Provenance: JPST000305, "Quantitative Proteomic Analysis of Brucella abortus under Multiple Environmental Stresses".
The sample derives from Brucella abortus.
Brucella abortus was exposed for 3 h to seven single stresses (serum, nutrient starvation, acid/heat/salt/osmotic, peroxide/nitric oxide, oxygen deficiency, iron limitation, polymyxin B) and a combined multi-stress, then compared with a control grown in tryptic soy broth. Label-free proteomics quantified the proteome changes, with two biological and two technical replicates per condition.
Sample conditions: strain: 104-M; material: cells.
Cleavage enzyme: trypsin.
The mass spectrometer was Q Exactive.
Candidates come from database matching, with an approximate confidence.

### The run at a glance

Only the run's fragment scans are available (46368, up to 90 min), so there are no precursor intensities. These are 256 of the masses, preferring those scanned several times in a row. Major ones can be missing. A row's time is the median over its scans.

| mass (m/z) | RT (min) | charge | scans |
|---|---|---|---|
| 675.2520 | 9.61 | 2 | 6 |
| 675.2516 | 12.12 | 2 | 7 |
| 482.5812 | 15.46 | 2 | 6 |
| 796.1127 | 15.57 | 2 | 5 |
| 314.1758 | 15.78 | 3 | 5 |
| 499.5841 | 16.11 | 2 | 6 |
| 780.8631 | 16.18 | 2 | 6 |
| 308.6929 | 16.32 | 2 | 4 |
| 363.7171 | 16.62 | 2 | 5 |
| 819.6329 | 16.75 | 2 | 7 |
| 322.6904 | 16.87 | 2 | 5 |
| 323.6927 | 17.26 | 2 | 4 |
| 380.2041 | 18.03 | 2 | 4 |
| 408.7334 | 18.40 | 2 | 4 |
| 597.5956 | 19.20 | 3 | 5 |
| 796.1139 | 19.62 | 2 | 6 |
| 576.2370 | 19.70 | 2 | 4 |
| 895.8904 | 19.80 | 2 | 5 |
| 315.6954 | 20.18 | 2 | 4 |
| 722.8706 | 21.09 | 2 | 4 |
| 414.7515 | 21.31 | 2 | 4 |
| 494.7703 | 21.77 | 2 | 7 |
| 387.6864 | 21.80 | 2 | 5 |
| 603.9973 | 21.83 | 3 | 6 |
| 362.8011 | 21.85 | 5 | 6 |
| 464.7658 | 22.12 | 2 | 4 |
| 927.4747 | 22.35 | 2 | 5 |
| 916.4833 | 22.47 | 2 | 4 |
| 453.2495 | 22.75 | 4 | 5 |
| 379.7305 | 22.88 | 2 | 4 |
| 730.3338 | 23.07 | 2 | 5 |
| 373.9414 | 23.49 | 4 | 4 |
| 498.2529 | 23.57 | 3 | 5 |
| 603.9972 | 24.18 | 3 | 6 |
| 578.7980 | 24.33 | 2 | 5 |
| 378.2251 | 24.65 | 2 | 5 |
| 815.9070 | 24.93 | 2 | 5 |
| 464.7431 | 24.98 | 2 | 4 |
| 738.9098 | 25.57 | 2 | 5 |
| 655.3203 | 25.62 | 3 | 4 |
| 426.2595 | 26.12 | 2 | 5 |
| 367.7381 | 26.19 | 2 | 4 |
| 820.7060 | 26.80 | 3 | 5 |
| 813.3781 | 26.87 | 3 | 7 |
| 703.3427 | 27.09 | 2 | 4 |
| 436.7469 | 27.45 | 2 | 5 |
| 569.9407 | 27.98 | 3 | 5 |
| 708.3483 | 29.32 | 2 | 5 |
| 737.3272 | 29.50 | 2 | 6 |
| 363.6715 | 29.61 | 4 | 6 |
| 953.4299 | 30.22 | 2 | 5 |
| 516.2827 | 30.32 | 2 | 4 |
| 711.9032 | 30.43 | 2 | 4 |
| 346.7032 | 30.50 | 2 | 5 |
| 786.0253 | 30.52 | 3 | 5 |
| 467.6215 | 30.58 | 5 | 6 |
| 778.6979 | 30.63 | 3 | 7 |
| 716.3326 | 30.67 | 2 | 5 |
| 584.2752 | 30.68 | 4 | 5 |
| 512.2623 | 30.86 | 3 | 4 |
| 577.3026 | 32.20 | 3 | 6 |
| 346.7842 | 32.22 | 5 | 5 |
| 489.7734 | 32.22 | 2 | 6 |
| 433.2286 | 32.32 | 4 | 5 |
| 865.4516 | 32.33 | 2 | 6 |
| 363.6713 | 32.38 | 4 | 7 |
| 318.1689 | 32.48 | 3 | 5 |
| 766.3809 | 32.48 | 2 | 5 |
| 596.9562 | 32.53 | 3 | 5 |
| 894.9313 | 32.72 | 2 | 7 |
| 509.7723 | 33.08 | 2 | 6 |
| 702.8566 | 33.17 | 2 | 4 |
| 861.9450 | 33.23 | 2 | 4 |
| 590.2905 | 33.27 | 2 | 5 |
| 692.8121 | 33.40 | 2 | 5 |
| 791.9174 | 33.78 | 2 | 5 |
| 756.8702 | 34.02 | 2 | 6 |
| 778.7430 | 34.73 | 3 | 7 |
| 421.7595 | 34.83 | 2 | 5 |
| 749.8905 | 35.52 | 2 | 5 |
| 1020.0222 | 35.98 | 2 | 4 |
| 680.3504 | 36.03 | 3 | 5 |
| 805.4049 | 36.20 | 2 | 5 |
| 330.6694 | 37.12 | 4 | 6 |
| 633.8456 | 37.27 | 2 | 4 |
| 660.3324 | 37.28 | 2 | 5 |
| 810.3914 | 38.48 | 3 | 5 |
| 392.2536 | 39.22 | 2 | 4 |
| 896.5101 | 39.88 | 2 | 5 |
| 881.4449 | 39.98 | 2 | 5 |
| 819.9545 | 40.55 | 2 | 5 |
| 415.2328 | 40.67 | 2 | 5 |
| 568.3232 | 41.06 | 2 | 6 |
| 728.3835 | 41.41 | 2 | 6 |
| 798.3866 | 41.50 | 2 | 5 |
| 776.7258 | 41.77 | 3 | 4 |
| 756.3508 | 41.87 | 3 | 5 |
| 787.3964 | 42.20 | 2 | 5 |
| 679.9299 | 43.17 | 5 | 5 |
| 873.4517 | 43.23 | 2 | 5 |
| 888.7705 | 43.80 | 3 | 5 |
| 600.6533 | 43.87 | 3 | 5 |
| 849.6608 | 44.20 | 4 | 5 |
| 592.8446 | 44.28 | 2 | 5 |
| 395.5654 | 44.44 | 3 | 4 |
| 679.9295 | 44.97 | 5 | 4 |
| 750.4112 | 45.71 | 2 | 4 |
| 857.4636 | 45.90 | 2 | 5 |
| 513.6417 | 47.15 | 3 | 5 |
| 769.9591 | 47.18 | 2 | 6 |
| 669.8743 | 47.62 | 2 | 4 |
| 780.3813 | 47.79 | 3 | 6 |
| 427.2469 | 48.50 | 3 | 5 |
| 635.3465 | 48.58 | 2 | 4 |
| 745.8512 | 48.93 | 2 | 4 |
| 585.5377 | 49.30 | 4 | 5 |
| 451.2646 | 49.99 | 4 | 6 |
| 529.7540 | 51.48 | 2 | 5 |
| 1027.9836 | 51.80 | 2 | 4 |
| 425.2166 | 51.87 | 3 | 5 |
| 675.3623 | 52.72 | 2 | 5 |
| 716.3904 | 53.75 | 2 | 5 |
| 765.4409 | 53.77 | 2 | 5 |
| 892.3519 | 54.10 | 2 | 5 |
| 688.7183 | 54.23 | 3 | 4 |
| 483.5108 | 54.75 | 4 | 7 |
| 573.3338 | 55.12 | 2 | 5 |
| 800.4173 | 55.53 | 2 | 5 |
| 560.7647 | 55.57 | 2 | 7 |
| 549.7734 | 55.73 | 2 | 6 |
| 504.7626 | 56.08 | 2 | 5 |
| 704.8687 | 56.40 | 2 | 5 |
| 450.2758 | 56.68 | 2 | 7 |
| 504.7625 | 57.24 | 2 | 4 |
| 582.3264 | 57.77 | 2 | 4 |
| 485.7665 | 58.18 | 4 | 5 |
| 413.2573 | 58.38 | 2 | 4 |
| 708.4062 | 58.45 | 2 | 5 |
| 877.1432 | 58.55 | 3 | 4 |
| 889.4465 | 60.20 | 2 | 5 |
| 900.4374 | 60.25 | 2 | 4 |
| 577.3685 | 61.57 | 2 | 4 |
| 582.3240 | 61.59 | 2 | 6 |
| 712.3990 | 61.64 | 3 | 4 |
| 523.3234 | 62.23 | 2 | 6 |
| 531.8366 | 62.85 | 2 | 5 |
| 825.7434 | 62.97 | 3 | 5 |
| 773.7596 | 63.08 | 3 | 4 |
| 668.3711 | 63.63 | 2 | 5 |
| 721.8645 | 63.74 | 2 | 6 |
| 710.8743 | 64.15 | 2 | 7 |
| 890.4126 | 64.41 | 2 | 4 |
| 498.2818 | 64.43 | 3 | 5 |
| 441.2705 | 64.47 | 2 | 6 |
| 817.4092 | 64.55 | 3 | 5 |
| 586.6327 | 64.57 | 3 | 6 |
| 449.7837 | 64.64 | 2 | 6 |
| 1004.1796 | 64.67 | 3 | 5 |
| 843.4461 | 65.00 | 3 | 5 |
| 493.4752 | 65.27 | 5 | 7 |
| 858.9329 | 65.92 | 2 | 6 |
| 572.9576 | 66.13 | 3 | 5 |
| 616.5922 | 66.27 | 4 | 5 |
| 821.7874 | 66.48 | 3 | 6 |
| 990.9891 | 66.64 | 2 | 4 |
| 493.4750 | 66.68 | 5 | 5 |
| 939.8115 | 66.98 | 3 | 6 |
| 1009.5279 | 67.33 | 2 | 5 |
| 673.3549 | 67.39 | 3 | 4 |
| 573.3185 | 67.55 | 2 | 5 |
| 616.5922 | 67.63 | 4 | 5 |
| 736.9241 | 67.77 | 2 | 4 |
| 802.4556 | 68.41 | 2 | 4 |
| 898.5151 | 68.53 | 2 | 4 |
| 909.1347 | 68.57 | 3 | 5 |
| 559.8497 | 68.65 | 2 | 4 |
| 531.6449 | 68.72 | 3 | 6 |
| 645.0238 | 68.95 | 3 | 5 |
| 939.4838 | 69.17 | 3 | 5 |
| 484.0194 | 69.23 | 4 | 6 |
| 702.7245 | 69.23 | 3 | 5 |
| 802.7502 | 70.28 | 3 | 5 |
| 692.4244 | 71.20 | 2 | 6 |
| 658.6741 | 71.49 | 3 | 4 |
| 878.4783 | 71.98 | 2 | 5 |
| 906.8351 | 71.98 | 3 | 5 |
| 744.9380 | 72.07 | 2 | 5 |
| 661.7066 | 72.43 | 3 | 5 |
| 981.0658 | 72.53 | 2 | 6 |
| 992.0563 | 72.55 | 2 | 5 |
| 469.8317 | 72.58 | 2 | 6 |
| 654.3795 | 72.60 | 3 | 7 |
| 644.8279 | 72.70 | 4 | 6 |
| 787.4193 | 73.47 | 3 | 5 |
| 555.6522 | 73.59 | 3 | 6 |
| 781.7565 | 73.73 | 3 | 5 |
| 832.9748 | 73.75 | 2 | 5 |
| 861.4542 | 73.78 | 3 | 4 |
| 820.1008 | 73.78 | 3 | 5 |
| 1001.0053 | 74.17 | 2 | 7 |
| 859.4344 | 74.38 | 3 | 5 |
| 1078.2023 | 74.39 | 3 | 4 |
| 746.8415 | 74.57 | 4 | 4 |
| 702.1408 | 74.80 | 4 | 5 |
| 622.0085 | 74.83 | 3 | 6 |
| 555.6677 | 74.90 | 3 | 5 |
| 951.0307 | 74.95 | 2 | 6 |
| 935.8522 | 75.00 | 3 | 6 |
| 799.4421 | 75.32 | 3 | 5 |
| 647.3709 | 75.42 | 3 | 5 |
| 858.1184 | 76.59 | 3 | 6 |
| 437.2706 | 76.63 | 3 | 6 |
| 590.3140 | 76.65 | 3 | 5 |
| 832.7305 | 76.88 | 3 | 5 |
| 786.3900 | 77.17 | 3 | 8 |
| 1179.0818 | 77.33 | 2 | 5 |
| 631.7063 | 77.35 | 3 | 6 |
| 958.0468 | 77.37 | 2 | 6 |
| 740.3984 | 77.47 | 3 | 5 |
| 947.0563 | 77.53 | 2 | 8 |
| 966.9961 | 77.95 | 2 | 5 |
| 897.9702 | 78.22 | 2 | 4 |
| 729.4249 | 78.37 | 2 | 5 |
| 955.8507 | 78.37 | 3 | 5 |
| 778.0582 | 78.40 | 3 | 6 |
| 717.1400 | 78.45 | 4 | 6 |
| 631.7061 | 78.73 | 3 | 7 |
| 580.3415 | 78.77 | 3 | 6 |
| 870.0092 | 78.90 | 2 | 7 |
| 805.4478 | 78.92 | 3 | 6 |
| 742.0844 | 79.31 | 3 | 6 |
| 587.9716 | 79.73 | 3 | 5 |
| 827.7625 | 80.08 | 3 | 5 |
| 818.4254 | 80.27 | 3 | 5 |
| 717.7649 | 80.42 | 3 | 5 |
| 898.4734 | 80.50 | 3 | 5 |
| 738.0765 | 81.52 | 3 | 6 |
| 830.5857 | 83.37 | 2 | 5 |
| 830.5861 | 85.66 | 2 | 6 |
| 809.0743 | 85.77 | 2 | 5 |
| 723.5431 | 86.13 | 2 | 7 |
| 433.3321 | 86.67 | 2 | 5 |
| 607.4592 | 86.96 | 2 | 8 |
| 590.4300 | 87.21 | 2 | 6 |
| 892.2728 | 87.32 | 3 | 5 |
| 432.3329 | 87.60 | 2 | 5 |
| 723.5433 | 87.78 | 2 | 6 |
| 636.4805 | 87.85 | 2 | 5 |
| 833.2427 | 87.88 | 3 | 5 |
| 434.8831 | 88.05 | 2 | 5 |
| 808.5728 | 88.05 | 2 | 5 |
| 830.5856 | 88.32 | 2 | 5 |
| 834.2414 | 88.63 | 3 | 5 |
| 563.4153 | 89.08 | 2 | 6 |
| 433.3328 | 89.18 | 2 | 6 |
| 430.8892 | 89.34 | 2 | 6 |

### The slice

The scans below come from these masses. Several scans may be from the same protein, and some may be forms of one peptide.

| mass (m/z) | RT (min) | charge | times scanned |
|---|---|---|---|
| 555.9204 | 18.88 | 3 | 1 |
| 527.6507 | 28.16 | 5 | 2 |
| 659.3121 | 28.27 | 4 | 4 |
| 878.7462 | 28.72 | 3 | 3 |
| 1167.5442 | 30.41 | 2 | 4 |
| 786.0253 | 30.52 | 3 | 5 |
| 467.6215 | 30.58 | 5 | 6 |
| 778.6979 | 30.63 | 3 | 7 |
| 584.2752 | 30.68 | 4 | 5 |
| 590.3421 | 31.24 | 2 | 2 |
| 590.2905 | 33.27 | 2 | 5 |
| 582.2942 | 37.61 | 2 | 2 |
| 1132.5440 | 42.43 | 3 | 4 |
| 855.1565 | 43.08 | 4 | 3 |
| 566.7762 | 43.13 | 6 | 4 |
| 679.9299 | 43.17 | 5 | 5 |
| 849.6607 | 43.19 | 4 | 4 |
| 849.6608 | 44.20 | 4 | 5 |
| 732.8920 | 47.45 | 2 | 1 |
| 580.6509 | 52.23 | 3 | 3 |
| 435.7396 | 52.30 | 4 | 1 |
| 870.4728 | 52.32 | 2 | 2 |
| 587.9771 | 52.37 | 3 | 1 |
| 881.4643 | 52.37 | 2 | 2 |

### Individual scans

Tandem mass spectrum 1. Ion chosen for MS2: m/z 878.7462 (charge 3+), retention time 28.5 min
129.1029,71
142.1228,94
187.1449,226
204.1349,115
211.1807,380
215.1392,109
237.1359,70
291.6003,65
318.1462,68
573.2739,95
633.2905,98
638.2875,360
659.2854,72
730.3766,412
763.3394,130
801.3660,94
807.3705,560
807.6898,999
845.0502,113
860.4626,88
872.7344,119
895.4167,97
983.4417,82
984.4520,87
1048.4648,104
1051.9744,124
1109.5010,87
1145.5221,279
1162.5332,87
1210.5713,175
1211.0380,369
Assigned peaks: 129.1029 is y1-H2O; 187.1449 is a2; 204.1349 is y2; 215.1392 is b2; 318.1462 is int. PGY; 573.2739 is y11++; 730.3766 is y7; 763.3394 is y14++; 807.3705 is y22+++; 872.7344 is prec-H2O+++; 983.4417 is y18++; 1048.4648 is y10; 1051.9744 is y19++; 1145.5221 is y11
Sequence: LTPGYHGFHVHENPSC(cam)APGEKDGK, probable, 90%
From: Superoxide dismutase [Cu-Zn] (sodC, P15453)

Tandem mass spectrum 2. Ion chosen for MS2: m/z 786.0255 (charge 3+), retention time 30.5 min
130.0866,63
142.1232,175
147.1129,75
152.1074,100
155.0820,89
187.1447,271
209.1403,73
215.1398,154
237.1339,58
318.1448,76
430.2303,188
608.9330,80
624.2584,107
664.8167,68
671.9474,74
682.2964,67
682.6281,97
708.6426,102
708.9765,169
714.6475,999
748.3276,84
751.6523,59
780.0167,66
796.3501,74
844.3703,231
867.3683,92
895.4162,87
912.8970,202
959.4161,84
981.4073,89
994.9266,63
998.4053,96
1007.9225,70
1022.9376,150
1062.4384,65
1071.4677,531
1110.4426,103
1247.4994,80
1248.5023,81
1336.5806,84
Compared with scan 1, the neutral mass is about 278.16 Da lighter. Shared peaks include scan 1's b2. Shifted by that mass, divided by the ion's charge: that scan's y14++ to 624.2584 (y11++ here), y18++ to 844.3703 (y15++ here), y19++ to 912.8970 (y16++ here), y22+++ to 714.6475 (y19+++ here).
Assigned peaks: 130.0866 is y1-NH3; 147.1129 is y1; 155.0820 is int. PG; 187.1447 is a2; 209.1403 is int. HV-CO; 215.1398 is b2; 237.1339 is int. HV; 318.1448 is int. PGY; 430.2303 is y4; 624.2584 is y11++; 682.2964 is y18+++; 682.6281 is y18+++ M+1; 714.6475 is y19+++; 748.3276 is y7; 780.0167 is prec-H2O+++; 796.3501 is b14-NH3++; 844.3703 is y15++; 912.8970 is y16++; 959.4161 is y9; 1022.9376 is y18++; 1071.4677 is y19++; 1110.4426 is y10; 1247.4994 is y11; 1248.5023 is y11 M+1
Sequence: LTPGYHGFHVHENPSC(cam)APGEK and a sodium ion in place of a proton (+21.982 Da), position not fixed by the fragments, probable, 90%
From: Superoxide dismutase [Cu-Zn] (sodC, P15453)

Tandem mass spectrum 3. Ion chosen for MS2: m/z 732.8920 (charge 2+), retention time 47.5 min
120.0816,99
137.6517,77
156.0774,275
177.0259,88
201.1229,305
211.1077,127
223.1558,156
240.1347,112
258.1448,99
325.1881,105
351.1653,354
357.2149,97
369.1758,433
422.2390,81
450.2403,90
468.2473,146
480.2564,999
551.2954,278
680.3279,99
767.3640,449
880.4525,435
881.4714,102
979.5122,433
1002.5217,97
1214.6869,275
Assigned peaks: 156.0774 is y1; 201.1229 is a2; 211.1077 is b2-H2O; 258.1448 is a3; 325.1881 is int. PGGL; 357.2149 is int. VGTV; 369.1758 is b4-H2O; 468.2473 is b5-H2O; 480.2564 is y5; 551.2954 is y6; 680.3279 is y7; 767.3640 is y8; 880.4525 is y9; 979.5122 is y10
Sequence: EVGTVVISEAPGGLH, secure, 99%
From: Superoxide dismutase [Cu-Zn] (sodC, P15453)

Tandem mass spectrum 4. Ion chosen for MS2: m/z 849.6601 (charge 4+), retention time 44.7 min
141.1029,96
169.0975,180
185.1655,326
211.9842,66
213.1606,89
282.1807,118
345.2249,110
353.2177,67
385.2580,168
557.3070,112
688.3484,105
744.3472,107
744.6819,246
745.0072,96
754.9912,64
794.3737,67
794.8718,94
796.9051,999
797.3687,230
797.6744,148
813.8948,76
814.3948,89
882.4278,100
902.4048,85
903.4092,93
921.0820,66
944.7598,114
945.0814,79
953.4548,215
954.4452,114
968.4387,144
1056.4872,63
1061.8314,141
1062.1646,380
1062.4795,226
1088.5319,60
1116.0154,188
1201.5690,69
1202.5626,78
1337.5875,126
Assigned peaks: 185.1655 is a2; 213.1606 is b2; 282.1807 is int. PAL; 353.2177 is int. PALA; 385.2580 is y3; 557.3070 is y5; 688.3484 is y6; 744.3472 is y21+++; 744.6819 is y21+++ M+1; 794.3737 is y15++; 794.8718 is y15++ M+1; 882.4278 is y8; 1061.8314 is y31+++; 1062.1646 is y31+++ M+1; 1116.0154 is y21++; 1337.5875 is y13
Sequence: IVPALAAGGHYDPGNTHHHLGPEGDGHMGDLPR, probable, 90%
From: Superoxide dismutase [Cu-Zn] (sodC, P15453)

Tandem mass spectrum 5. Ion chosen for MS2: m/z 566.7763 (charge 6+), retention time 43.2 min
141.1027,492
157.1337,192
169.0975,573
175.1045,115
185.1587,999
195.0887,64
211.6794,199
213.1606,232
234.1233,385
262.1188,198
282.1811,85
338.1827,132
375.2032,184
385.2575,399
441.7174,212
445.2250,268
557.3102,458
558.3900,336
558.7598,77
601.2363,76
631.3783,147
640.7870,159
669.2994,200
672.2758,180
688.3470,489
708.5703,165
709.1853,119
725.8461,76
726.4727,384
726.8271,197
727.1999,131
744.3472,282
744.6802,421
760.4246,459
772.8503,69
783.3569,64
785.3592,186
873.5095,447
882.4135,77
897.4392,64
The same neutral mass as scan 4, at another charge. Shared peaks include scan 4's b2, y3, y5, y6 and y21+++.
Assigned peaks: 213.1606 is b2; 282.1811 is int. PAL; 385.2575 is y3; 441.7174 is y8++; 557.3102 is y5; 640.7870 is y12++; 669.2994 is y13++; 688.3470 is y6; 725.8461 is y14++; 744.3472 is y21+++; 744.6802 is y21+++ M+1; 785.3592 is y15-H2O++
Sequence: IVPALAAGGHYDPGNTHHHLGPEGDGHMGDLPR, probable, 90%
From: Superoxide dismutase [Cu-Zn] (sodC, P15453)

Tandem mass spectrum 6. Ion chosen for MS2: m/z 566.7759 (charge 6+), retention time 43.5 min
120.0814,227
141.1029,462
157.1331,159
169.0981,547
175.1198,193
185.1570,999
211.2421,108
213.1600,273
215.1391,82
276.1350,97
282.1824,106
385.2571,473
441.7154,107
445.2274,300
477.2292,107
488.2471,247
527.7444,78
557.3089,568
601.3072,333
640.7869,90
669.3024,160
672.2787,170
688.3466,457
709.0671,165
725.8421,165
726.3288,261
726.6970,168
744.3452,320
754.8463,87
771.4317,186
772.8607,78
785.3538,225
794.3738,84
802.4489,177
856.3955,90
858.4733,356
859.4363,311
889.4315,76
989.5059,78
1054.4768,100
The same neutral mass as scan 4, at another charge. Shared peaks include that scan's b2, y3, y5, y6, y15++ and y21+++.
Assigned peaks: 175.1198 is y1; 213.1600 is b2; 282.1824 is int. PAL; 385.2571 is y3; 441.7154 is y8++; 527.7444 is y10++; 557.3089 is y5; 640.7869 is y12++; 669.3024 is y13++; 688.3466 is y6; 725.8421 is y14++; 744.3452 is y21+++; 794.3738 is y15++; 1054.4768 is y10
Sequence: IVPALAAGGHYDPGNTHHHLGPEGDGHMGDLPR, probable, 90%
From: Superoxide dismutase [Cu-Zn] (sodC, P15453)

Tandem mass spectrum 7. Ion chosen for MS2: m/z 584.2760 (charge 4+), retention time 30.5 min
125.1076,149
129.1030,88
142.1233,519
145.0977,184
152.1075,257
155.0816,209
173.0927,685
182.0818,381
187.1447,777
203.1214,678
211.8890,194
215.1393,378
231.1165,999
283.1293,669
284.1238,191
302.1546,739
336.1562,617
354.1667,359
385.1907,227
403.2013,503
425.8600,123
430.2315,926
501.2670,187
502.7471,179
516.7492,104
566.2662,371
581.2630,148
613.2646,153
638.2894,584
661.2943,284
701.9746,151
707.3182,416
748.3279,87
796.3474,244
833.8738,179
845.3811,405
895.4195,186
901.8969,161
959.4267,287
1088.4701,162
Compared with scan 2, the neutral mass is about 21.98 Da lighter. Shared peaks include that scan's b2, y4, y7 and y9. Shifted by that mass, divided by the ion's charge: that scan's y10 to 1088.4701, y11++ to 613.2646, y16++ to 901.8969, y19+++ to 707.3182.
Assigned peaks: 129.1030 is y1-H2O; 187.1447 is a2; 215.1393 is b2; 284.1238 is int. PGE; 430.2315 is y4; 501.2670 is y5; 613.2646 is y11++; 661.2943 is y6; 707.3182 is y19+++; 748.3279 is y7; 796.3474 is y14-NH3++; 845.3811 is y8; 901.8969 is y16++; 959.4267 is y9; 1088.4701 is y10
Sequence: LTPGYHGFHVHENPSC(cam)APGEK, secure, 99%
From: Superoxide dismutase [Cu-Zn] (sodC, P15453)

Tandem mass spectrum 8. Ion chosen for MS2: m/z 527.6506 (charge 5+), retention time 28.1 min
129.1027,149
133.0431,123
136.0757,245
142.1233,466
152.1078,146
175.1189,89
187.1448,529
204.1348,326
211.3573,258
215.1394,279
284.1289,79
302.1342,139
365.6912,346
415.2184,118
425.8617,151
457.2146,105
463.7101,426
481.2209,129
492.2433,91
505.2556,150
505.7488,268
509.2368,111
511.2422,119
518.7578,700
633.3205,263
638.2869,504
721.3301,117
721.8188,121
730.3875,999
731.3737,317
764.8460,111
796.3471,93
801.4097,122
Same neutral mass as scan 1, in a different charge state and at about the same time. Shared peaks include that scan's b2, y2 and y7.
Assigned peaks: 129.1027 is y1-H2O; 133.0431 is Imm-C(cam); 136.0757 is Imm-Y; 187.1448 is a2; 204.1348 is y2; 215.1394 is b2; 302.1342 is y3-NH3; 365.6912 is y7++; 481.2209 is y9++; 505.7488 is b9++; 509.2368 is y14+++; 633.3205 is y6; 730.3875 is y7; 801.4097 is y8
Sequence: LTPGYHGFHVHENPSC(cam)APGEKDGK, probable, 90%
From: Superoxide dismutase [Cu-Zn] (sodC, P15453)

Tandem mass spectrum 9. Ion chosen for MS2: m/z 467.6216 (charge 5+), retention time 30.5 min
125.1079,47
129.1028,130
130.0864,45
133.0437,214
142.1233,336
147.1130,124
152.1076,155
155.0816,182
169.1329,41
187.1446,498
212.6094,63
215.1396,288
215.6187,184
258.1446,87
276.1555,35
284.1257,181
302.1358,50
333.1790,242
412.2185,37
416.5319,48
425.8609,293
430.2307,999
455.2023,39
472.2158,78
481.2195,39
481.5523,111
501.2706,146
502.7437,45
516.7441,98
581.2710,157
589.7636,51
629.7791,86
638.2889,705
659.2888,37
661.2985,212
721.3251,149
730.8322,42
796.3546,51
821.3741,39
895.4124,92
Same neutral mass as scan 7, at another charge and at about the same time. Shared peaks include scan 7's b2, y4, y5 and y6.
Assigned peaks: 129.1028 is y1-H2O; 130.0864 is y1-NH3; 133.0437 is Imm-C(cam); 147.1130 is y1; 155.0816 is int. PG; 187.1446 is a2; 215.1396 is b2; 215.6187 is y4++; 258.1446 is y2-H2O; 276.1555 is y2; 284.1257 is int. PGE; 333.1790 is y3; 412.2185 is y4-H2O; 430.2307 is y4; 455.2023 is int. PGYH; 501.2706 is y5; 661.2985 is y6; 796.3546 is y14-NH3++
Sequence: LTPGYHGFHVHENPSC(cam)APGEK, probable, 90%
From: Superoxide dismutase [Cu-Zn] (sodC, P15453)

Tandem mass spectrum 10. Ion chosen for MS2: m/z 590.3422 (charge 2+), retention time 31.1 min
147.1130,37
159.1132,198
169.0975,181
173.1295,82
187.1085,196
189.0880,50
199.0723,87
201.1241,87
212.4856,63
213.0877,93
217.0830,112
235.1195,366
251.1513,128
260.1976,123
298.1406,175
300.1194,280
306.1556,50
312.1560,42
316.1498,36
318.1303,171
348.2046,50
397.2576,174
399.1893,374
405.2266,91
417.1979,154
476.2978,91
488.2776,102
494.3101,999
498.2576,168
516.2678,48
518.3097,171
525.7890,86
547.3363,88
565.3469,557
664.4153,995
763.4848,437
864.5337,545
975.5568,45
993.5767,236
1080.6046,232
Assigned peaks: 147.1130 is y1; 159.1132 is a2; 169.0975 is b2-H2O; 173.1295 is int. TV-CO; 187.1085 is b2; 189.0880 is int. SE-CO; 199.0723 is int. SE-H2O; 201.1241 is int. TV; 217.0830 is int. SE; 235.1195 is int. PH; 251.1513 is int. HL; 260.1976 is y2; 298.1406 is b3-H2O; 300.1194 is int. SET-H2O; 306.1556 is int. APH; 316.1498 is b3; 318.1303 is int. SET; 348.2046 is int. PHL; 397.2576 is y3; 399.1893 is b4-H2O; 405.2266 is int. VAPH; 417.1979 is b4; 476.2978 is y4-H2O; 494.3101 is y4; 498.2576 is b5-H2O; 516.2678 is b5; 565.3469 is y5; 664.4153 is y6; 763.4848 is y7; 864.5337 is y8; 975.5568 is y9-H2O; 993.5767 is y9; 1080.6046 is y10
Sequence: VSETVVAPHLK, secure, 99%
From: Superoxide dismutase [Cu-Zn] (sodC, P15453)

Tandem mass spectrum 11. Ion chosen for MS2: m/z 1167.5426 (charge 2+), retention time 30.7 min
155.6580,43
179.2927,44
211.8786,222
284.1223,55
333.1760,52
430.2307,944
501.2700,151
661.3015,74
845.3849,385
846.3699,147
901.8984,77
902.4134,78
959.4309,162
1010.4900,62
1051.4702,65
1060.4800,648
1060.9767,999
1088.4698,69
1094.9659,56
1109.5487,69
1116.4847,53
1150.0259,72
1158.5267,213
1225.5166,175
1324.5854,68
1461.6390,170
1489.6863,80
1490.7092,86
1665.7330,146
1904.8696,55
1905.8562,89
The same neutral mass as scan 9, at another charge and at about the same time. Shared peaks include scan 9's y3, y4, y5 and y6.
Assigned peaks: 284.1223 is int. PGE; 333.1760 is y3; 430.2307 is y4; 501.2700 is y5; 661.3015 is y6; 845.3849 is y8; 901.8984 is y16++; 959.4309 is y9; 1010.4900 is b9; 1051.4702 is y19-H2O++; 1060.4800 is y19++; 1060.9767 is y19++ M+1; 1088.4698 is y10; 1109.5487 is b10; 1158.5267 is prec-H2O++; 1225.5166 is y11; 1324.5854 is y12; 1461.6390 is y13; 1489.6863 is b13; 1665.7330 is y15; 1904.8696 is b17
Sequence: LTPGYHGFHVHENPSC(cam)APGEK, secure, 99%
From: Superoxide dismutase [Cu-Zn] (sodC, P15453)

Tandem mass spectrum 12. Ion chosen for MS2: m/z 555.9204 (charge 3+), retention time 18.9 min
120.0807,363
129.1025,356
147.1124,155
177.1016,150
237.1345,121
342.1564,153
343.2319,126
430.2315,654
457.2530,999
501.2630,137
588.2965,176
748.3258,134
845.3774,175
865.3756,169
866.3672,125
Against scan 11, the neutral mass is about 668.33 Da lighter. Recurring here: scan 11's y4, y5 and y8. Shifted by that mass: that scan's b9 to 342.1564 (b3 here).
Assigned peaks: 120.0807 is Imm-F; 129.1025 is y1-H2O; 147.1124 is y1; 177.1016 is a2; 237.1345 is int. HV; 342.1564 is b3; 430.2315 is y4; 501.2630 is y5; 748.3258 is y7; 845.3774 is y8
Sequence: GFHVHENPSC(cam)APGEK, probable, 90%
From: Superoxide dismutase [Cu-Zn] (sodC, P15453)

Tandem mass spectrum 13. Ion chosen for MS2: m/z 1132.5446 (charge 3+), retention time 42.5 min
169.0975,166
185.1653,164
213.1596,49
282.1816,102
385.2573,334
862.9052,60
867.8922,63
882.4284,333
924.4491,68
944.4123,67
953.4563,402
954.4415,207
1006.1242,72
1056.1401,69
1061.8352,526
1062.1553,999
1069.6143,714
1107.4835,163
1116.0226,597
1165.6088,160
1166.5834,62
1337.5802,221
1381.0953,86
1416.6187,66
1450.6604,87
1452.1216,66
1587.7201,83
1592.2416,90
Same neutral mass as scan 4, at another charge, but 2 min earlier. Shared peaks include scan 4's b2, y3, y8, y13 and y21++.
Assigned peaks: 185.1653 is a2; 213.1596 is b2; 282.1816 is int. PAL; 385.2573 is y3; 862.9052 is y16++; 882.4284 is y8; 1107.4835 is y21-NH3++; 1116.0226 is y21++; 1165.6088 is b12; 1337.5802 is y13; 1450.6604 is y14; 1587.7201 is y15; 1592.2416 is y31++
Sequence: IVPALAAGGHYDPGNTHHHLGPEGDGHMGDLPR, probable, 90%
From: Superoxide dismutase [Cu-Zn] (sodC, P15453)

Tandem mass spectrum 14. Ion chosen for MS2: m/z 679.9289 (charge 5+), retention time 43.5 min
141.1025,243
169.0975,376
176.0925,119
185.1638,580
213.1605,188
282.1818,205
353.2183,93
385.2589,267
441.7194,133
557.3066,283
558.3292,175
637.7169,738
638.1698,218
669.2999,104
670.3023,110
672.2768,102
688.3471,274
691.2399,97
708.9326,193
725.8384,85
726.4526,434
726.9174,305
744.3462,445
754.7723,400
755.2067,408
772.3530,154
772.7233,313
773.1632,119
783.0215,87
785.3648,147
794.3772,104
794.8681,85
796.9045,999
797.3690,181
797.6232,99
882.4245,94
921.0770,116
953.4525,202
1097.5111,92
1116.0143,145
The same neutral mass as scan 4, at another charge. Recurring here: scan 4's b2, y3, y5, y6, y8, y15++, y21++ and y21+++.
Assigned peaks: 185.1638 is a2; 213.1605 is b2; 282.1818 is int. PAL; 353.2183 is int. PALA; 385.2589 is y3; 441.7194 is y8++; 557.3066 is y5; 669.2999 is y13++; 688.3471 is y6; 725.8384 is y14++; 744.3462 is y21+++; 785.3648 is y15-H2O++; 794.3772 is y15++; 882.4245 is y8; 1116.0143 is y21++
Sequence: IVPALAAGGHYDPGNTHHHLGPEGDGHMGDLPR, probable, 90%
From: Superoxide dismutase [Cu-Zn] (sodC, P15453)

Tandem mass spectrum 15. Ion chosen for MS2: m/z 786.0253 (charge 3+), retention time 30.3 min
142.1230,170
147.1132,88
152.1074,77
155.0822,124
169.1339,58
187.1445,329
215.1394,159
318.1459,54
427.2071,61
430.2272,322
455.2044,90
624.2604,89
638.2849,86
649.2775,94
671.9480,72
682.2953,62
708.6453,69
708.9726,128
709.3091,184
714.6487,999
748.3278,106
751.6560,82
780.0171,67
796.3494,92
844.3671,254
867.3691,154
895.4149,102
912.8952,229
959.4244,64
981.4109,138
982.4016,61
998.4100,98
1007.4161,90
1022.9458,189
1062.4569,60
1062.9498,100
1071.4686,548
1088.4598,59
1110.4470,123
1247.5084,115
The same precursor as scan 2 and at about the same time. Shared peaks include that scan's y11, y11++, y15++, y16++, y18++, y18+++, y19++ and y19+++.
Assigned peaks: 147.1132 is y1; 155.0822 is int. PG; 187.1445 is a2; 215.1394 is b2; 318.1459 is int. PGY; 430.2272 is y4; 455.2044 is int. PGYH; 624.2604 is y11++; 682.2953 is y18+++; 714.6487 is y19+++; 748.3278 is y7; 780.0171 is prec-H2O+++; 796.3494 is b14-NH3++; 844.3671 is y15++; 912.8952 is y16++; 959.4244 is y9; 1022.9458 is y18++; 1062.4569 is y19-H2O++; 1062.9498 is y19-NH3++; 1071.4686 is y19++; 1110.4470 is y10; 1247.5084 is y11
Sequence: LTPGYHGFHVHENPSC(cam)APGEK with a sodium ion in place of a proton (+21.982 Da); the site is not settled, probable, 90%
From: Superoxide dismutase [Cu-Zn] (sodC, P15453)

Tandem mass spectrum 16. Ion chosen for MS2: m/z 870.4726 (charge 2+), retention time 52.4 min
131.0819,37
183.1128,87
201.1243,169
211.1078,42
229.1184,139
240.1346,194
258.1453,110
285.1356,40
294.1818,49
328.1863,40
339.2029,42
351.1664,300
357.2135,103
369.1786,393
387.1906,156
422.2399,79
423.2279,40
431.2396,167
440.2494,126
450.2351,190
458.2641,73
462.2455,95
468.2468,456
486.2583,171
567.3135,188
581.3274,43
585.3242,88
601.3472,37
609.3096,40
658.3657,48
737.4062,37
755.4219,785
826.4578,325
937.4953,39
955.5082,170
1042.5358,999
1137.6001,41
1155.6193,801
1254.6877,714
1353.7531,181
Compared with scan 3, the neutral mass is about 275.16 Da heavier. Shifted by that mass: that scan's y1 to 431.2396 (y3 here), y5 to 755.4219 (y7 here), y6 to 826.4578 (y8 here), y7 to 955.5082 (y9 here), y8 to 1042.5358 (y10 here).
Assigned peaks: 201.1243 is a2; 211.1078 is b2-H2O; 229.1184 is b2; 258.1453 is a3; 285.1356 is int. HF; 294.1818 is y2; 357.2135 is int. VGTV; 369.1786 is b4-H2O; 387.1906 is b4; 431.2396 is y3; 458.2641 is a5; 462.2455 is int. PGGLH; 468.2468 is b5-H2O; 486.2583 is b5; 567.3135 is b6-H2O; 585.3242 is b6; 601.3472 is y5; 658.3657 is y6; 755.4219 is y7; 826.4578 is y8; 937.4953 is y9-H2O; 955.5082 is y9; 1042.5358 is y10; 1137.6001 is y11-H2O; 1155.6193 is y11; 1254.6877 is y12; 1353.7531 is y13
Sequence: EVGTVVISEAPGGLHFK, secure, 99%
From: Superoxide dismutase [Cu-Zn] (sodC, P15453)

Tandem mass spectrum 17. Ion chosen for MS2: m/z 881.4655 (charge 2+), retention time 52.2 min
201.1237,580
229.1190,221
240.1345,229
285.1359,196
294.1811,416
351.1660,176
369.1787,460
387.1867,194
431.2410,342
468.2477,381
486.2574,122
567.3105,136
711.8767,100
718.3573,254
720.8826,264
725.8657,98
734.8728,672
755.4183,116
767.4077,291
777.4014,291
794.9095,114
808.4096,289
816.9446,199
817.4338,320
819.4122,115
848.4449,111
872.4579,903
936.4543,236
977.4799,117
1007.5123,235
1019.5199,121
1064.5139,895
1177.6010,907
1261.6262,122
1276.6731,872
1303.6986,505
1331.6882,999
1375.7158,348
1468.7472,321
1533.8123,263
Against scan 16, this peptide measures about 21.99 Da heavier. Recurring here: scan 16's b2, b4, b5, y2, y3 and y7. Shifted by that mass: scan 16's y9 to 977.4799, y10 to 1064.5139, y11 to 1177.6010, y12 to 1276.6731, y13 to 1375.7158.
Assigned peaks: 201.1237 is a2; 229.1190 is b2; 285.1359 is int. HF; 294.1811 is y2; 369.1787 is b4-H2O; 387.1867 is b4; 431.2410 is y3; 468.2477 is b5-H2O; 486.2574 is b5; 567.3105 is b6-H2O; 725.8657 is b15-H2O++; 734.8728 is b15++; 755.4183 is y7; 767.4077 is y15++; 808.4096 is b16++; 816.9446 is y16++; 872.4579 is prec-H2O++; 936.4543 is b9; 977.4799 is y9; 1007.5123 is b10; 1064.5139 is y10; 1177.6010 is y11; 1276.6731 is y12; 1303.6986 is a14; 1331.6882 is b14; 1375.7158 is y13; 1468.7472 is b15; 1533.8123 is y15
Sequence: EVGTVVISEAPGGLHFK with a sodium ion in place of a proton (+21.982 Da); the site is not settled, probable, 90%
From: Superoxide dismutase [Cu-Zn] (sodC, P15453)

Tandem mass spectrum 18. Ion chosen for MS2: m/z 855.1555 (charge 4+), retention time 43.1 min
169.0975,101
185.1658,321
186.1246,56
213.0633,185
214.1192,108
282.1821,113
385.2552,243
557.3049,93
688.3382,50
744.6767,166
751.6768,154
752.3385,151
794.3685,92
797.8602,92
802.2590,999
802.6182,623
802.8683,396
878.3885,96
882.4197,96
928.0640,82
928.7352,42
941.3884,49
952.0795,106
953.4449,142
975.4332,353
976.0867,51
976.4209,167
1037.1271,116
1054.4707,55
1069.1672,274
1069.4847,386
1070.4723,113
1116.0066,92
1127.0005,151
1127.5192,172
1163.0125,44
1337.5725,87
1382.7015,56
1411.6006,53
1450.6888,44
Assigned peaks: 185.1658 is a2; 282.1821 is int. PAL; 385.2552 is y3; 557.3049 is y5; 688.3382 is y6; 794.3685 is y15++; 882.4197 is y8; 928.0640 is y26+++; 975.4332 is y28+++; 1054.4707 is y10; 1069.1672 is y31+++; 1116.0066 is y21++; 1337.5725 is y13; 1450.6888 is y14
Sequence: IVPALAAGGHYDPGNTHHHLGPEGDGHMGDLPR with a sodium ion in place of a proton (+21.982 Da); the site is not settled, uncertain, 40%
From: Superoxide dismutase [Cu-Zn] (sodC, P15453), if the peptide is right

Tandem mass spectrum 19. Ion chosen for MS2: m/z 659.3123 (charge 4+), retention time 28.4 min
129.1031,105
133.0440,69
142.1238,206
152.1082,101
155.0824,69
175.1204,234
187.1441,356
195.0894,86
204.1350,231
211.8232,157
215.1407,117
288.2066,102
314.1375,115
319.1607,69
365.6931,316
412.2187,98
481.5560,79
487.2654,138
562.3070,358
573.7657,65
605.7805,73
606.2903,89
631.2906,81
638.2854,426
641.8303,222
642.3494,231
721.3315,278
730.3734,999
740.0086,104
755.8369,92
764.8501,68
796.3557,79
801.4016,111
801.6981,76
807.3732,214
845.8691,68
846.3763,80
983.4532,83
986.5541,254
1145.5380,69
Same neutral mass as scan 1, in a different charge state and at about the same time. The peaks in common include that scan's b2, y2, y7, y11, y18++ and y22+++.
Assigned peaks: 129.1031 is y1-H2O; 133.0440 is Imm-C(cam); 187.1441 is a2; 204.1350 is y2; 215.1407 is b2; 319.1607 is y3; 365.6931 is y7++; 412.2187 is int. PGEK; 605.7805 is y22++++; 730.3734 is y7; 801.4016 is y8; 807.3732 is y22+++; 983.4532 is y18++; 1145.5380 is y11
Sequence: LTPGYHGFHVHENPSC(cam)APGEKDGK, probable, 90%
From: Superoxide dismutase [Cu-Zn] (sodC, P15453)

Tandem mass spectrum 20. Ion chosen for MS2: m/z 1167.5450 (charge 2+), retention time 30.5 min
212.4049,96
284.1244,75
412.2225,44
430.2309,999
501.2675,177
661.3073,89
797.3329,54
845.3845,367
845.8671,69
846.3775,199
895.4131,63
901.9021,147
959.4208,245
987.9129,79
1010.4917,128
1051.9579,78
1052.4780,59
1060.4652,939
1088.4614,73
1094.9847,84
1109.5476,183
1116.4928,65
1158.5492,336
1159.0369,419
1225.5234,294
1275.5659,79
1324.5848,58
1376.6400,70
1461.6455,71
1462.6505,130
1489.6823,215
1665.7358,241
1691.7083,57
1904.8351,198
The same neutral mass as scan 7, in a different charge state and at about the same time. The peaks in common include that scan's y4, y5, y6, y8, y9, y10 and y16++.
Assigned peaks: 284.1244 is int. PGE; 412.2225 is y4-H2O; 430.2309 is y4; 501.2675 is y5; 661.3073 is y6; 845.3845 is y8; 901.9021 is y16++; 959.4208 is y9; 1010.4917 is b9; 1051.9579 is y19-NH3++; 1060.4652 is y19++; 1088.4614 is y10; 1109.5476 is b10; 1158.5492 is prec-H2O++; 1159.0369 is prec-NH3++; 1225.5234 is y11; 1324.5848 is y12; 1461.6455 is y13; 1489.6823 is b13; 1665.7358 is y15; 1904.8351 is b17
Sequence: LTPGYHGFHVHENPSC(cam)APGEK, secure, 99%
From: Superoxide dismutase [Cu-Zn] (sodC, P15453)

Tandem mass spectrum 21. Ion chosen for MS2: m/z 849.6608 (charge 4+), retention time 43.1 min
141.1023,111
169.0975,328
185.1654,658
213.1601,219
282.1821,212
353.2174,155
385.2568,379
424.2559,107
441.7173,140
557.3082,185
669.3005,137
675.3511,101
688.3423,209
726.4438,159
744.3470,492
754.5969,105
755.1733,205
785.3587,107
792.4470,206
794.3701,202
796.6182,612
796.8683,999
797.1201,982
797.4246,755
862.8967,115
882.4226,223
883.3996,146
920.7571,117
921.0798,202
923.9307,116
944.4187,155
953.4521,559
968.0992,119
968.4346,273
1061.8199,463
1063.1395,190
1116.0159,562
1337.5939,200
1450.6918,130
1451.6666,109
The same neutral mass as scan 5, in a different charge state and at about the same time. Recurring here: scan 5's b2, y3, y5, y6, y8++, y13++ and y21+++.
Assigned peaks: 141.1023 is int. PA-CO; 169.0975 is int. PA; 185.1654 is a2; 213.1601 is b2; 282.1821 is int. PAL; 353.2174 is int. PALA; 385.2568 is y3; 424.2559 is int. PALAA; 441.7173 is y8++; 557.3082 is y5; 669.3005 is y13++; 688.3423 is y6; 744.3470 is y21+++; 785.3587 is y15-H2O++; 794.3701 is y15++; 796.6182 is y31++++; 796.8683 is y31++++ M+1; 797.1201 is y31++++ M+2; 862.8967 is y16++; 882.4226 is y8; 920.7571 is y26+++; 944.4187 is y27+++; 968.0992 is y28+++; 968.4346 is y28+++ M+1; 1061.8199 is y31+++; 1116.0159 is y21++; 1337.5939 is y13; 1450.6918 is y14; 1451.6666 is y28++
Sequence: IVPALAAGGHYDPGNTHHHLGPEGDGHMGDLPR, probable, 90%
From: Superoxide dismutase [Cu-Zn] (sodC, P15453)

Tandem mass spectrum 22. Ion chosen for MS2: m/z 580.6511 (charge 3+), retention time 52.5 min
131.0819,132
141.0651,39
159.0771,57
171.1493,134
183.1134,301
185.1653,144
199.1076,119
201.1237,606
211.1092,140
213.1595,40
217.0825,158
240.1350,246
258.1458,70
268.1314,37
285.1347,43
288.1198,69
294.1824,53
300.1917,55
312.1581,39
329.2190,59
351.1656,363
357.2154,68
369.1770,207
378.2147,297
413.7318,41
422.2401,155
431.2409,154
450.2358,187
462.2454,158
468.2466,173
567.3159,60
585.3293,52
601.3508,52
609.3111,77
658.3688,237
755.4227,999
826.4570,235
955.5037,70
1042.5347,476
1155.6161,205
Same neutral mass as scan 16, at another charge and at about the same time. The peaks in common include scan 16's y3, y5, y6, y7, y8, y9, y10 and y11.
Assigned peaks: 131.0819 is int. GT-CO; 141.0651 is int. GT-H2O; 159.0771 is int. GT; 185.1653 is int. VI-CO; 201.1237 is a2; 211.1092 is b2-H2O; 213.1595 is int. VI; 217.0825 is int. SE; 258.1458 is a3; 268.1314 is b3-H2O; 285.1347 is int. HF; 288.1198 is int. SEA; 294.1824 is y2; 300.1917 is int. TVV; 357.2154 is int. VGTV; 369.1770 is b4-H2O; 378.2147 is y7++; 413.7318 is y8++; 431.2409 is y3; 462.2454 is int. PGGLH; 468.2466 is b5-H2O; 567.3159 is b6-H2O; 585.3293 is b6; 601.3508 is y5; 658.3688 is y6; 755.4227 is y7; 826.4570 is y8; 955.5037 is y9; 1042.5347 is y10; 1155.6161 is y11
Sequence: EVGTVVISEAPGGLHFK, secure, 99%
From: Superoxide dismutase [Cu-Zn] (sodC, P15453)

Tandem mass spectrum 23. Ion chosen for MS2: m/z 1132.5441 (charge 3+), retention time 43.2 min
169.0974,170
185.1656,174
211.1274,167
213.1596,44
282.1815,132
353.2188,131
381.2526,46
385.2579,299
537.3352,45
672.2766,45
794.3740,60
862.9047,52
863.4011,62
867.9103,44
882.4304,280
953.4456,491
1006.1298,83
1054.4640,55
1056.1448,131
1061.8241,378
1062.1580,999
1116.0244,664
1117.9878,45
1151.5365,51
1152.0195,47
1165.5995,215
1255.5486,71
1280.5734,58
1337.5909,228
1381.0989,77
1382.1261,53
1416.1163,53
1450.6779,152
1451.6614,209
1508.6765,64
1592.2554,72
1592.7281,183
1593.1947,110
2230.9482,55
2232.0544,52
Same neutral mass as scan 4, at another charge. Shared peaks include that scan's b2, y3, y8, y13, y15++, y21++ and y31+++.
Assigned peaks: 169.0974 is int. PA; 185.1656 is a2; 213.1596 is b2; 282.1815 is int. PAL; 353.2188 is int. PALA; 381.2526 is b4; 385.2579 is y3; 794.3740 is y15++; 862.9047 is y16++; 863.4011 is y16++ M+1; 882.4304 is y8; 1054.4640 is y10; 1061.8241 is y31+++; 1062.1580 is y31+++ M+1; 1116.0244 is y21++; 1165.5995 is b12; 1280.5734 is y12; 1337.5909 is y13; 1416.1163 is y27++; 1450.6779 is y14; 1451.6614 is y28++; 1592.2554 is y31++
Sequence: IVPALAAGGHYDPGNTHHHLGPEGDGHMGDLPR, probable, 90%
From: Superoxide dismutase [Cu-Zn] (sodC, P15453)

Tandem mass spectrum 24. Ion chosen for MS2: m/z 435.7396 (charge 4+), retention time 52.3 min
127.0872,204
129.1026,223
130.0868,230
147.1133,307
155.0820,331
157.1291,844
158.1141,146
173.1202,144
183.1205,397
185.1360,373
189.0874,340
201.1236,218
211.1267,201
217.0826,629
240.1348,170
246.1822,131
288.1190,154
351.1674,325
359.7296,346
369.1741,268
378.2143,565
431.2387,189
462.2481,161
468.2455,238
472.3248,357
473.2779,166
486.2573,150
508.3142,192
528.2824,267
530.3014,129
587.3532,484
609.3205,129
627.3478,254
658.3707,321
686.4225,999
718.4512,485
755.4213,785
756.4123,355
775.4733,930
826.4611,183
Same neutral mass as scan 16, in a different charge state and at about the same time. Shared peaks include scan 16's b5, y3, y6, y7 and y8.
Assigned peaks: 129.1026 is y1-H2O; 130.0868 is y1-NH3; 147.1133 is y1; 201.1236 is y5+++; 288.1190 is int. SEA; 369.1741 is b4-H2O; 378.2143 is y7++; 431.2387 is y3; 462.2481 is int. PGGLH; 468.2455 is b5-H2O; 486.2573 is b5; 609.3205 is int. PGGLHF; 658.3707 is y6; 755.4213 is y7; 756.4123 is y15++; 826.4611 is y8
Sequence: EVGTVVISEAPGGLHFK, secure, 99%
From: Superoxide dismutase [Cu-Zn] (sodC, P15453)

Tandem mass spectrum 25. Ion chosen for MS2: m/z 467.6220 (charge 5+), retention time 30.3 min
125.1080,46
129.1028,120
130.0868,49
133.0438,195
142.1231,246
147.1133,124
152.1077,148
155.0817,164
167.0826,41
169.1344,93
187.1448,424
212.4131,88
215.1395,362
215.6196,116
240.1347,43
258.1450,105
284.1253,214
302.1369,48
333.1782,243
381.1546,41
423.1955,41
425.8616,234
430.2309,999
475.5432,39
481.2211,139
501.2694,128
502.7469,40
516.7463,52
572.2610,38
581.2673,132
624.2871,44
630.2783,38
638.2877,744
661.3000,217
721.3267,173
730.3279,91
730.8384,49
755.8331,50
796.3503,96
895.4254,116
Same neutral mass as scan 7, in a different charge state and at about the same time. Recurring here: that scan's b2, y4, y5 and y6.
Assigned peaks: 129.1028 is y1-H2O; 130.0868 is y1-NH3; 133.0438 is Imm-C(cam); 147.1133 is y1; 155.0817 is int. PG; 187.1448 is a2; 215.1395 is b2; 215.6196 is y4++; 258.1450 is y2-H2O; 284.1253 is int. PGE; 333.1782 is y3; 381.1546 is int. HEN; 423.1955 is y8++; 430.2309 is y4; 501.2694 is y5; 661.3000 is y6; 730.3279 is y7-H2O; 796.3503 is y14-NH3++
Sequence: LTPGYHGFHVHENPSC(cam)APGEK, probable, 90%
From: Superoxide dismutase [Cu-Zn] (sodC, P15453)

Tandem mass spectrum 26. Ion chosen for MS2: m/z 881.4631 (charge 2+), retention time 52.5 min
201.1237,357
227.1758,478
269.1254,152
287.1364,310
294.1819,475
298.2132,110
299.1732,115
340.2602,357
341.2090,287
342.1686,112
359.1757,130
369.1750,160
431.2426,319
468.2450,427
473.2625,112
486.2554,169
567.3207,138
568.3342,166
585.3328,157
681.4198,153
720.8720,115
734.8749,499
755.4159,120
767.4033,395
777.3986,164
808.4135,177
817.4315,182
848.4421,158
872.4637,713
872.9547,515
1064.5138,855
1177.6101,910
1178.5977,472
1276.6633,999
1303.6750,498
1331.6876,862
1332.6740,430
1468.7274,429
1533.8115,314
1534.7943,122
The same precursor as scan 17 and at about the same time. Recurring here: scan 17's y2, y3, y7, y10, y11, y12, y15 and y15++.
Assigned peaks: 201.1237 is a2; 294.1819 is y2; 369.1750 is b4-H2O; 431.2426 is y3; 468.2450 is b5-H2O; 486.2554 is b5; 567.3207 is b6-H2O; 585.3328 is b6; 734.8749 is b15++; 755.4159 is y7; 767.4033 is y15++; 808.4135 is b16++; 872.4637 is prec-H2O++; 872.9547 is prec-NH3++; 1064.5138 is y10; 1177.6101 is y11; 1276.6633 is y12; 1331.6876 is b14; 1468.7274 is b15; 1533.8115 is y15
Sequence: EVGTVVISEAPGGLHFK and a sodium ion in place of a proton (+21.982 Da), position not fixed by the fragments, probable, 90%
From: Superoxide dismutase [Cu-Zn] (sodC, P15453)

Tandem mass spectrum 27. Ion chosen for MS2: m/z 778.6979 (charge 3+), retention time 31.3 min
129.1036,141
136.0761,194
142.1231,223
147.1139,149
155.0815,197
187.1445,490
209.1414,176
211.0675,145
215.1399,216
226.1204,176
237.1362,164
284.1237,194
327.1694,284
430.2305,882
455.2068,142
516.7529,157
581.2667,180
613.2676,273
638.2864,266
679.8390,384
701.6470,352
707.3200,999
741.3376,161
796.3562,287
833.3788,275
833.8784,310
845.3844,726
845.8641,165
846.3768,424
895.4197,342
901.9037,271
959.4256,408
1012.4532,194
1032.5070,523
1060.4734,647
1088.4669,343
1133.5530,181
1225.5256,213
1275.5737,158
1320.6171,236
Same neutral mass as scan 9, at another charge. Shared peaks include that scan's b2, y1 and y4.
Assigned peaks: 129.1036 is y1-H2O; 136.0761 is Imm-Y; 147.1139 is y1; 155.0815 is int. PG; 187.1445 is a2; 209.1414 is int. HV-CO; 215.1399 is b2; 226.1204 is int. APG; 237.1362 is int. HV; 284.1237 is int. PGE; 430.2305 is y4; 455.2068 is int. PGYH; 613.2676 is y11++; 707.3200 is y19+++; 796.3562 is y14-NH3++; 833.3788 is y15++; 833.8784 is y15++ M+1; 845.3844 is y8; 901.9037 is y16++; 959.4256 is y9; 1060.4734 is y19++; 1088.4669 is y10; 1225.5256 is y11
Sequence: LTPGYHGFHVHENPSC(cam)APGEK, probable, 90%
From: Superoxide dismutase [Cu-Zn] (sodC, P15453)

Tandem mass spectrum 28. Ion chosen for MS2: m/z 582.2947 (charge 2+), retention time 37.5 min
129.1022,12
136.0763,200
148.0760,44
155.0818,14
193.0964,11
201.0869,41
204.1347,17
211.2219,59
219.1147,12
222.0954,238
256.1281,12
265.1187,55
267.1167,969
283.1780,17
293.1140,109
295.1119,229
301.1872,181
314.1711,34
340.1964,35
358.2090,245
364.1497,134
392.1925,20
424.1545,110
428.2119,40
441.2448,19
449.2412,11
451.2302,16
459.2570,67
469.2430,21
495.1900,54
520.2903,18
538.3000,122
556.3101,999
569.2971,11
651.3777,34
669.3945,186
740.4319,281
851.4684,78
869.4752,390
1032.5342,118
Assigned peaks: 129.1022 is y1-H2O; 136.0763 is Imm-Y; 155.0818 is int. GP; 201.0869 is int. EA; 204.1347 is y2; 256.1281 is int. PTG; 265.1187 is int. YE-CO; 267.1167 is a2; 283.1780 is y3-H2O; 293.1140 is int. YE; 295.1119 is b2; 301.1872 is y3; 314.1711 is int. EAL; 340.1964 is y4-H2O; 358.2090 is y4; 364.1497 is int. YEA; 424.1545 is b3; 441.2448 is y5-H2O; 459.2570 is y5; 495.1900 is b4; 538.3000 is y6-H2O; 556.3101 is y6; 651.3777 is y7-H2O; 669.3945 is y7; 740.4319 is y8; 851.4684 is y9-H2O; 869.4752 is y9; 1032.5342 is y10
Sequence: MYEALPTGPGK, secure, 99%
From: Superoxide dismutase [Cu-Zn] (sodC, P15453)

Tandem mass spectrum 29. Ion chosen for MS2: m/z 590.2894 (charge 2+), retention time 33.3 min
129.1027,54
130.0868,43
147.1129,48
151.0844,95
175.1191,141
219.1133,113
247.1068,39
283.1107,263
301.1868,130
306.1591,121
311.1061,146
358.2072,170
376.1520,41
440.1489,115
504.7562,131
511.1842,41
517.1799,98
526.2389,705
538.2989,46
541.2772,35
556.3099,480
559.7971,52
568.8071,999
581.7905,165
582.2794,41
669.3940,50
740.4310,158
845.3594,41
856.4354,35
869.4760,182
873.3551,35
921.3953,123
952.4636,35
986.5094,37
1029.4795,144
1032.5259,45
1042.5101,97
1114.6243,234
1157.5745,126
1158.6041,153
Compared with scan 28, this peptide measures about 15.99 Da heavier. The peaks in common include that scan's y3, y4, y6, y7, y8 and y9. Moved by the same mass: scan 28's b2 to 311.1061, b3 to 440.1489, b4 to 511.1842.
Assigned peaks: 129.1027 is y1-H2O; 130.0868 is y1-NH3; 147.1129 is y1; 247.1068 is b2-CH4SO; 283.1107 is a2; 301.1868 is y3; 311.1061 is b2; 358.2072 is y4; 376.1520 is b3-CH4SO; 440.1489 is b3; 511.1842 is b4; 538.2989 is y6-H2O; 556.3099 is y6; 669.3940 is y7; 740.4310 is y8; 869.4760 is y9
Sequence: M(ox)YEALPTGPGK, secure, 99%
From: Superoxide dismutase [Cu-Zn] (sodC, P15453)

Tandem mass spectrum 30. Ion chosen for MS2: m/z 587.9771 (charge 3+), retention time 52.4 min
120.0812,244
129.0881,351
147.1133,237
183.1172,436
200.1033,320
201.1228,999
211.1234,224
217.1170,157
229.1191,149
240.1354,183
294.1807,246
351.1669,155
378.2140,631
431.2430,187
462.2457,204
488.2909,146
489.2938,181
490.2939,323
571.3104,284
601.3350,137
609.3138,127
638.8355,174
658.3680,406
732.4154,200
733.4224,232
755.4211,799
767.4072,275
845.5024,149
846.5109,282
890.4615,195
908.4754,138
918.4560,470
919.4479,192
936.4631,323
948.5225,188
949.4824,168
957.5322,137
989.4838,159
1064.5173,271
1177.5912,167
Same neutral mass as scan 26, at another charge and at about the same time. The peaks in common include scan 26's y2, y3, y7, y10, y11 and y15++.
Assigned peaks: 120.0812 is Imm-F; 147.1133 is y1; 201.1228 is a2; 229.1191 is b2; 294.1807 is y2; 378.2140 is y7++; 431.2430 is y3; 462.2457 is int. PGGLH; 609.3138 is int. PGGLHF; 638.8355 is y12++; 658.3680 is y6; 755.4211 is y7; 767.4072 is y15++; 908.4754 is a9; 918.4560 is b9-H2O; 936.4631 is b9; 989.4838 is b10-H2O; 1064.5173 is y10; 1177.5912 is y11
Sequence: EVGTVVISEAPGGLHFK and a sodium ion in place of a proton (+21.982 Da), position not fixed by the fragments, probable, 90%
From: Superoxide dismutase [Cu-Zn] (sodC, P15453)

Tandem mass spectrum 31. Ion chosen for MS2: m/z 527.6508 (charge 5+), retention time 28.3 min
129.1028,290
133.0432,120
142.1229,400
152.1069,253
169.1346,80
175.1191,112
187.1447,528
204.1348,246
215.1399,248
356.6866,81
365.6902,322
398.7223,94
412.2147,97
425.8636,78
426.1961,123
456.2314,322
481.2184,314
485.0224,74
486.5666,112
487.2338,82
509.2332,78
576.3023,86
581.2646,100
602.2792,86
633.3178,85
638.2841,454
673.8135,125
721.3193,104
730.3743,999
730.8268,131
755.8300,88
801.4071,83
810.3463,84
Same neutral mass as scan 1, at another charge and at about the same time. Shared peaks include scan 1's b2, y2 and y7.
Assigned peaks: 129.1028 is y1-H2O; 133.0432 is Imm-C(cam); 187.1447 is a2; 204.1348 is y2; 215.1399 is b2; 356.6866 is y7-H2O++; 365.6902 is y7++; 481.2184 is y9++; 509.2332 is y14+++; 576.3023 is y5; 633.3178 is y6; 730.3743 is y7; 801.4071 is y8
Sequence: LTPGYHGFHVHENPSC(cam)APGEKDGK, probable, 90%
From: Superoxide dismutase [Cu-Zn] (sodC, P15453)

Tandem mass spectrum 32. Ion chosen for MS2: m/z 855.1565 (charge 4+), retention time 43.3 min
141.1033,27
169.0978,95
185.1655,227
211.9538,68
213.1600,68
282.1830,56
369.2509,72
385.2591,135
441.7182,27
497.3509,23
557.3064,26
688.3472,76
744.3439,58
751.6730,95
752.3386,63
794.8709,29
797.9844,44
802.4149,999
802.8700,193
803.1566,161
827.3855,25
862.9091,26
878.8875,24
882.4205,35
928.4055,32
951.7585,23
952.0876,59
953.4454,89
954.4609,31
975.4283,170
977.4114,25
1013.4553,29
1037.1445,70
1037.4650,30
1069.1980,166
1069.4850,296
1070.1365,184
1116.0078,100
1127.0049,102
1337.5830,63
Assigned peaks: 185.1655 is a2; 213.1600 is b2; 282.1830 is int. PAL; 385.2591 is y3; 441.7182 is y8++; 557.3064 is y5; 688.3472 is y6; 744.3439 is y21+++; 862.9091 is y16++; 882.4205 is y8; 951.7585 is y27+++; 952.0876 is y27+++ M+1; 975.4283 is y28+++; 1037.4650 is y10-NH3; 1116.0078 is y21++; 1337.5830 is y13
Sequence: IVPALAAGGHYDPGNTHHHLGPEGDGHMGDLPR and a sodium ion in place of a proton (+21.982 Da), position not fixed by the fragments, uncertain, 40%
From: Superoxide dismutase [Cu-Zn] (sodC, P15453), if the peptide is right

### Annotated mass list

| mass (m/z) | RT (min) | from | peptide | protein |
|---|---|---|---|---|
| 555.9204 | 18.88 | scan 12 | GFHVHENPSC(cam)APGEK | sodC |
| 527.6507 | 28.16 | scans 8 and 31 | LTPGYHGFHVHENPSC(cam)APGEKDGK | sodC |
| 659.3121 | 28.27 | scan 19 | LTPGYHGFHVHENPSC(cam)APGEKDGK | sodC |
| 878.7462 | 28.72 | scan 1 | LTPGYHGFHVHENPSC(cam)APGEKDGK | sodC |
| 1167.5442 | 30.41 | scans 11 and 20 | LTPGYHGFHVHENPSC(cam)APGEK | sodC |
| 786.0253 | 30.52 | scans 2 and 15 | LTPGYHGFHVHENPSC(cam)APGEK with a sodium ion in place of a proton (+21.982 Da); the site is not settled | sodC |
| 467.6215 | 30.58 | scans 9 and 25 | LTPGYHGFHVHENPSC(cam)APGEK | sodC |
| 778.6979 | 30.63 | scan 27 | LTPGYHGFHVHENPSC(cam)APGEK | sodC |
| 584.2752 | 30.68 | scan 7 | LTPGYHGFHVHENPSC(cam)APGEK | sodC |
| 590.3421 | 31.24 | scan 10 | VSETVVAPHLK | sodC |
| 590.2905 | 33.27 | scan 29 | M(ox)YEALPTGPGK | sodC |
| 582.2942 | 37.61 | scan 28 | MYEALPTGPGK | sodC |
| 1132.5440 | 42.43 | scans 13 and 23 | IVPALAAGGHYDPGNTHHHLGPEGDGHMGDLPR | sodC |
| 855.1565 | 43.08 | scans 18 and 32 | IVPALAAGGHYDPGNTHHHLGPEGDGHMGDLPR and a sodium ion in place of a proton (+21.982 Da), position not fixed by the fragments (only a guess) | sodC, if the peptide is right |
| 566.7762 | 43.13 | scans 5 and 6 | IVPALAAGGHYDPGNTHHHLGPEGDGHMGDLPR | sodC |
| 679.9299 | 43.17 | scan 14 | IVPALAAGGHYDPGNTHHHLGPEGDGHMGDLPR | sodC |
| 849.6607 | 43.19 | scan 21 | IVPALAAGGHYDPGNTHHHLGPEGDGHMGDLPR | sodC |
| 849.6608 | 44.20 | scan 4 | IVPALAAGGHYDPGNTHHHLGPEGDGHMGDLPR | sodC |
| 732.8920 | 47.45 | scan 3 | EVGTVVISEAPGGLH | sodC |
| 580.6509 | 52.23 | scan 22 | EVGTVVISEAPGGLHFK | sodC |
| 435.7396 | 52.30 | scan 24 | EVGTVVISEAPGGLHFK | sodC |
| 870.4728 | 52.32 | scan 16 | EVGTVVISEAPGGLHFK | sodC |
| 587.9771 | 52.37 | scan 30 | EVGTVVISEAPGGLHFK plus a sodium ion in place of a proton (+21.982 Da), site not determined | sodC |
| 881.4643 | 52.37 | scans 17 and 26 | EVGTVVISEAPGGLHFK, carrying a sodium ion in place of a proton (+21.982 Da) at an undetermined site | sodC |

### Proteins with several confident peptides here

- Scans 1, 2, 3, 4, 5, 6, 7, 8, 9, 10, 11, 12, 13, 14, 15, 16, 17, 19, 20, 21, 22, 23, 24, 25, 26, 27, 28, 29, 30 and 31: 8 peptides of Superoxide dismutase [Cu-Zn] (sodC, P15453). These scans cover residues 26-53, 59-115 and 124-134 of its 173 residues. Scans 18 and 32 may belong here too.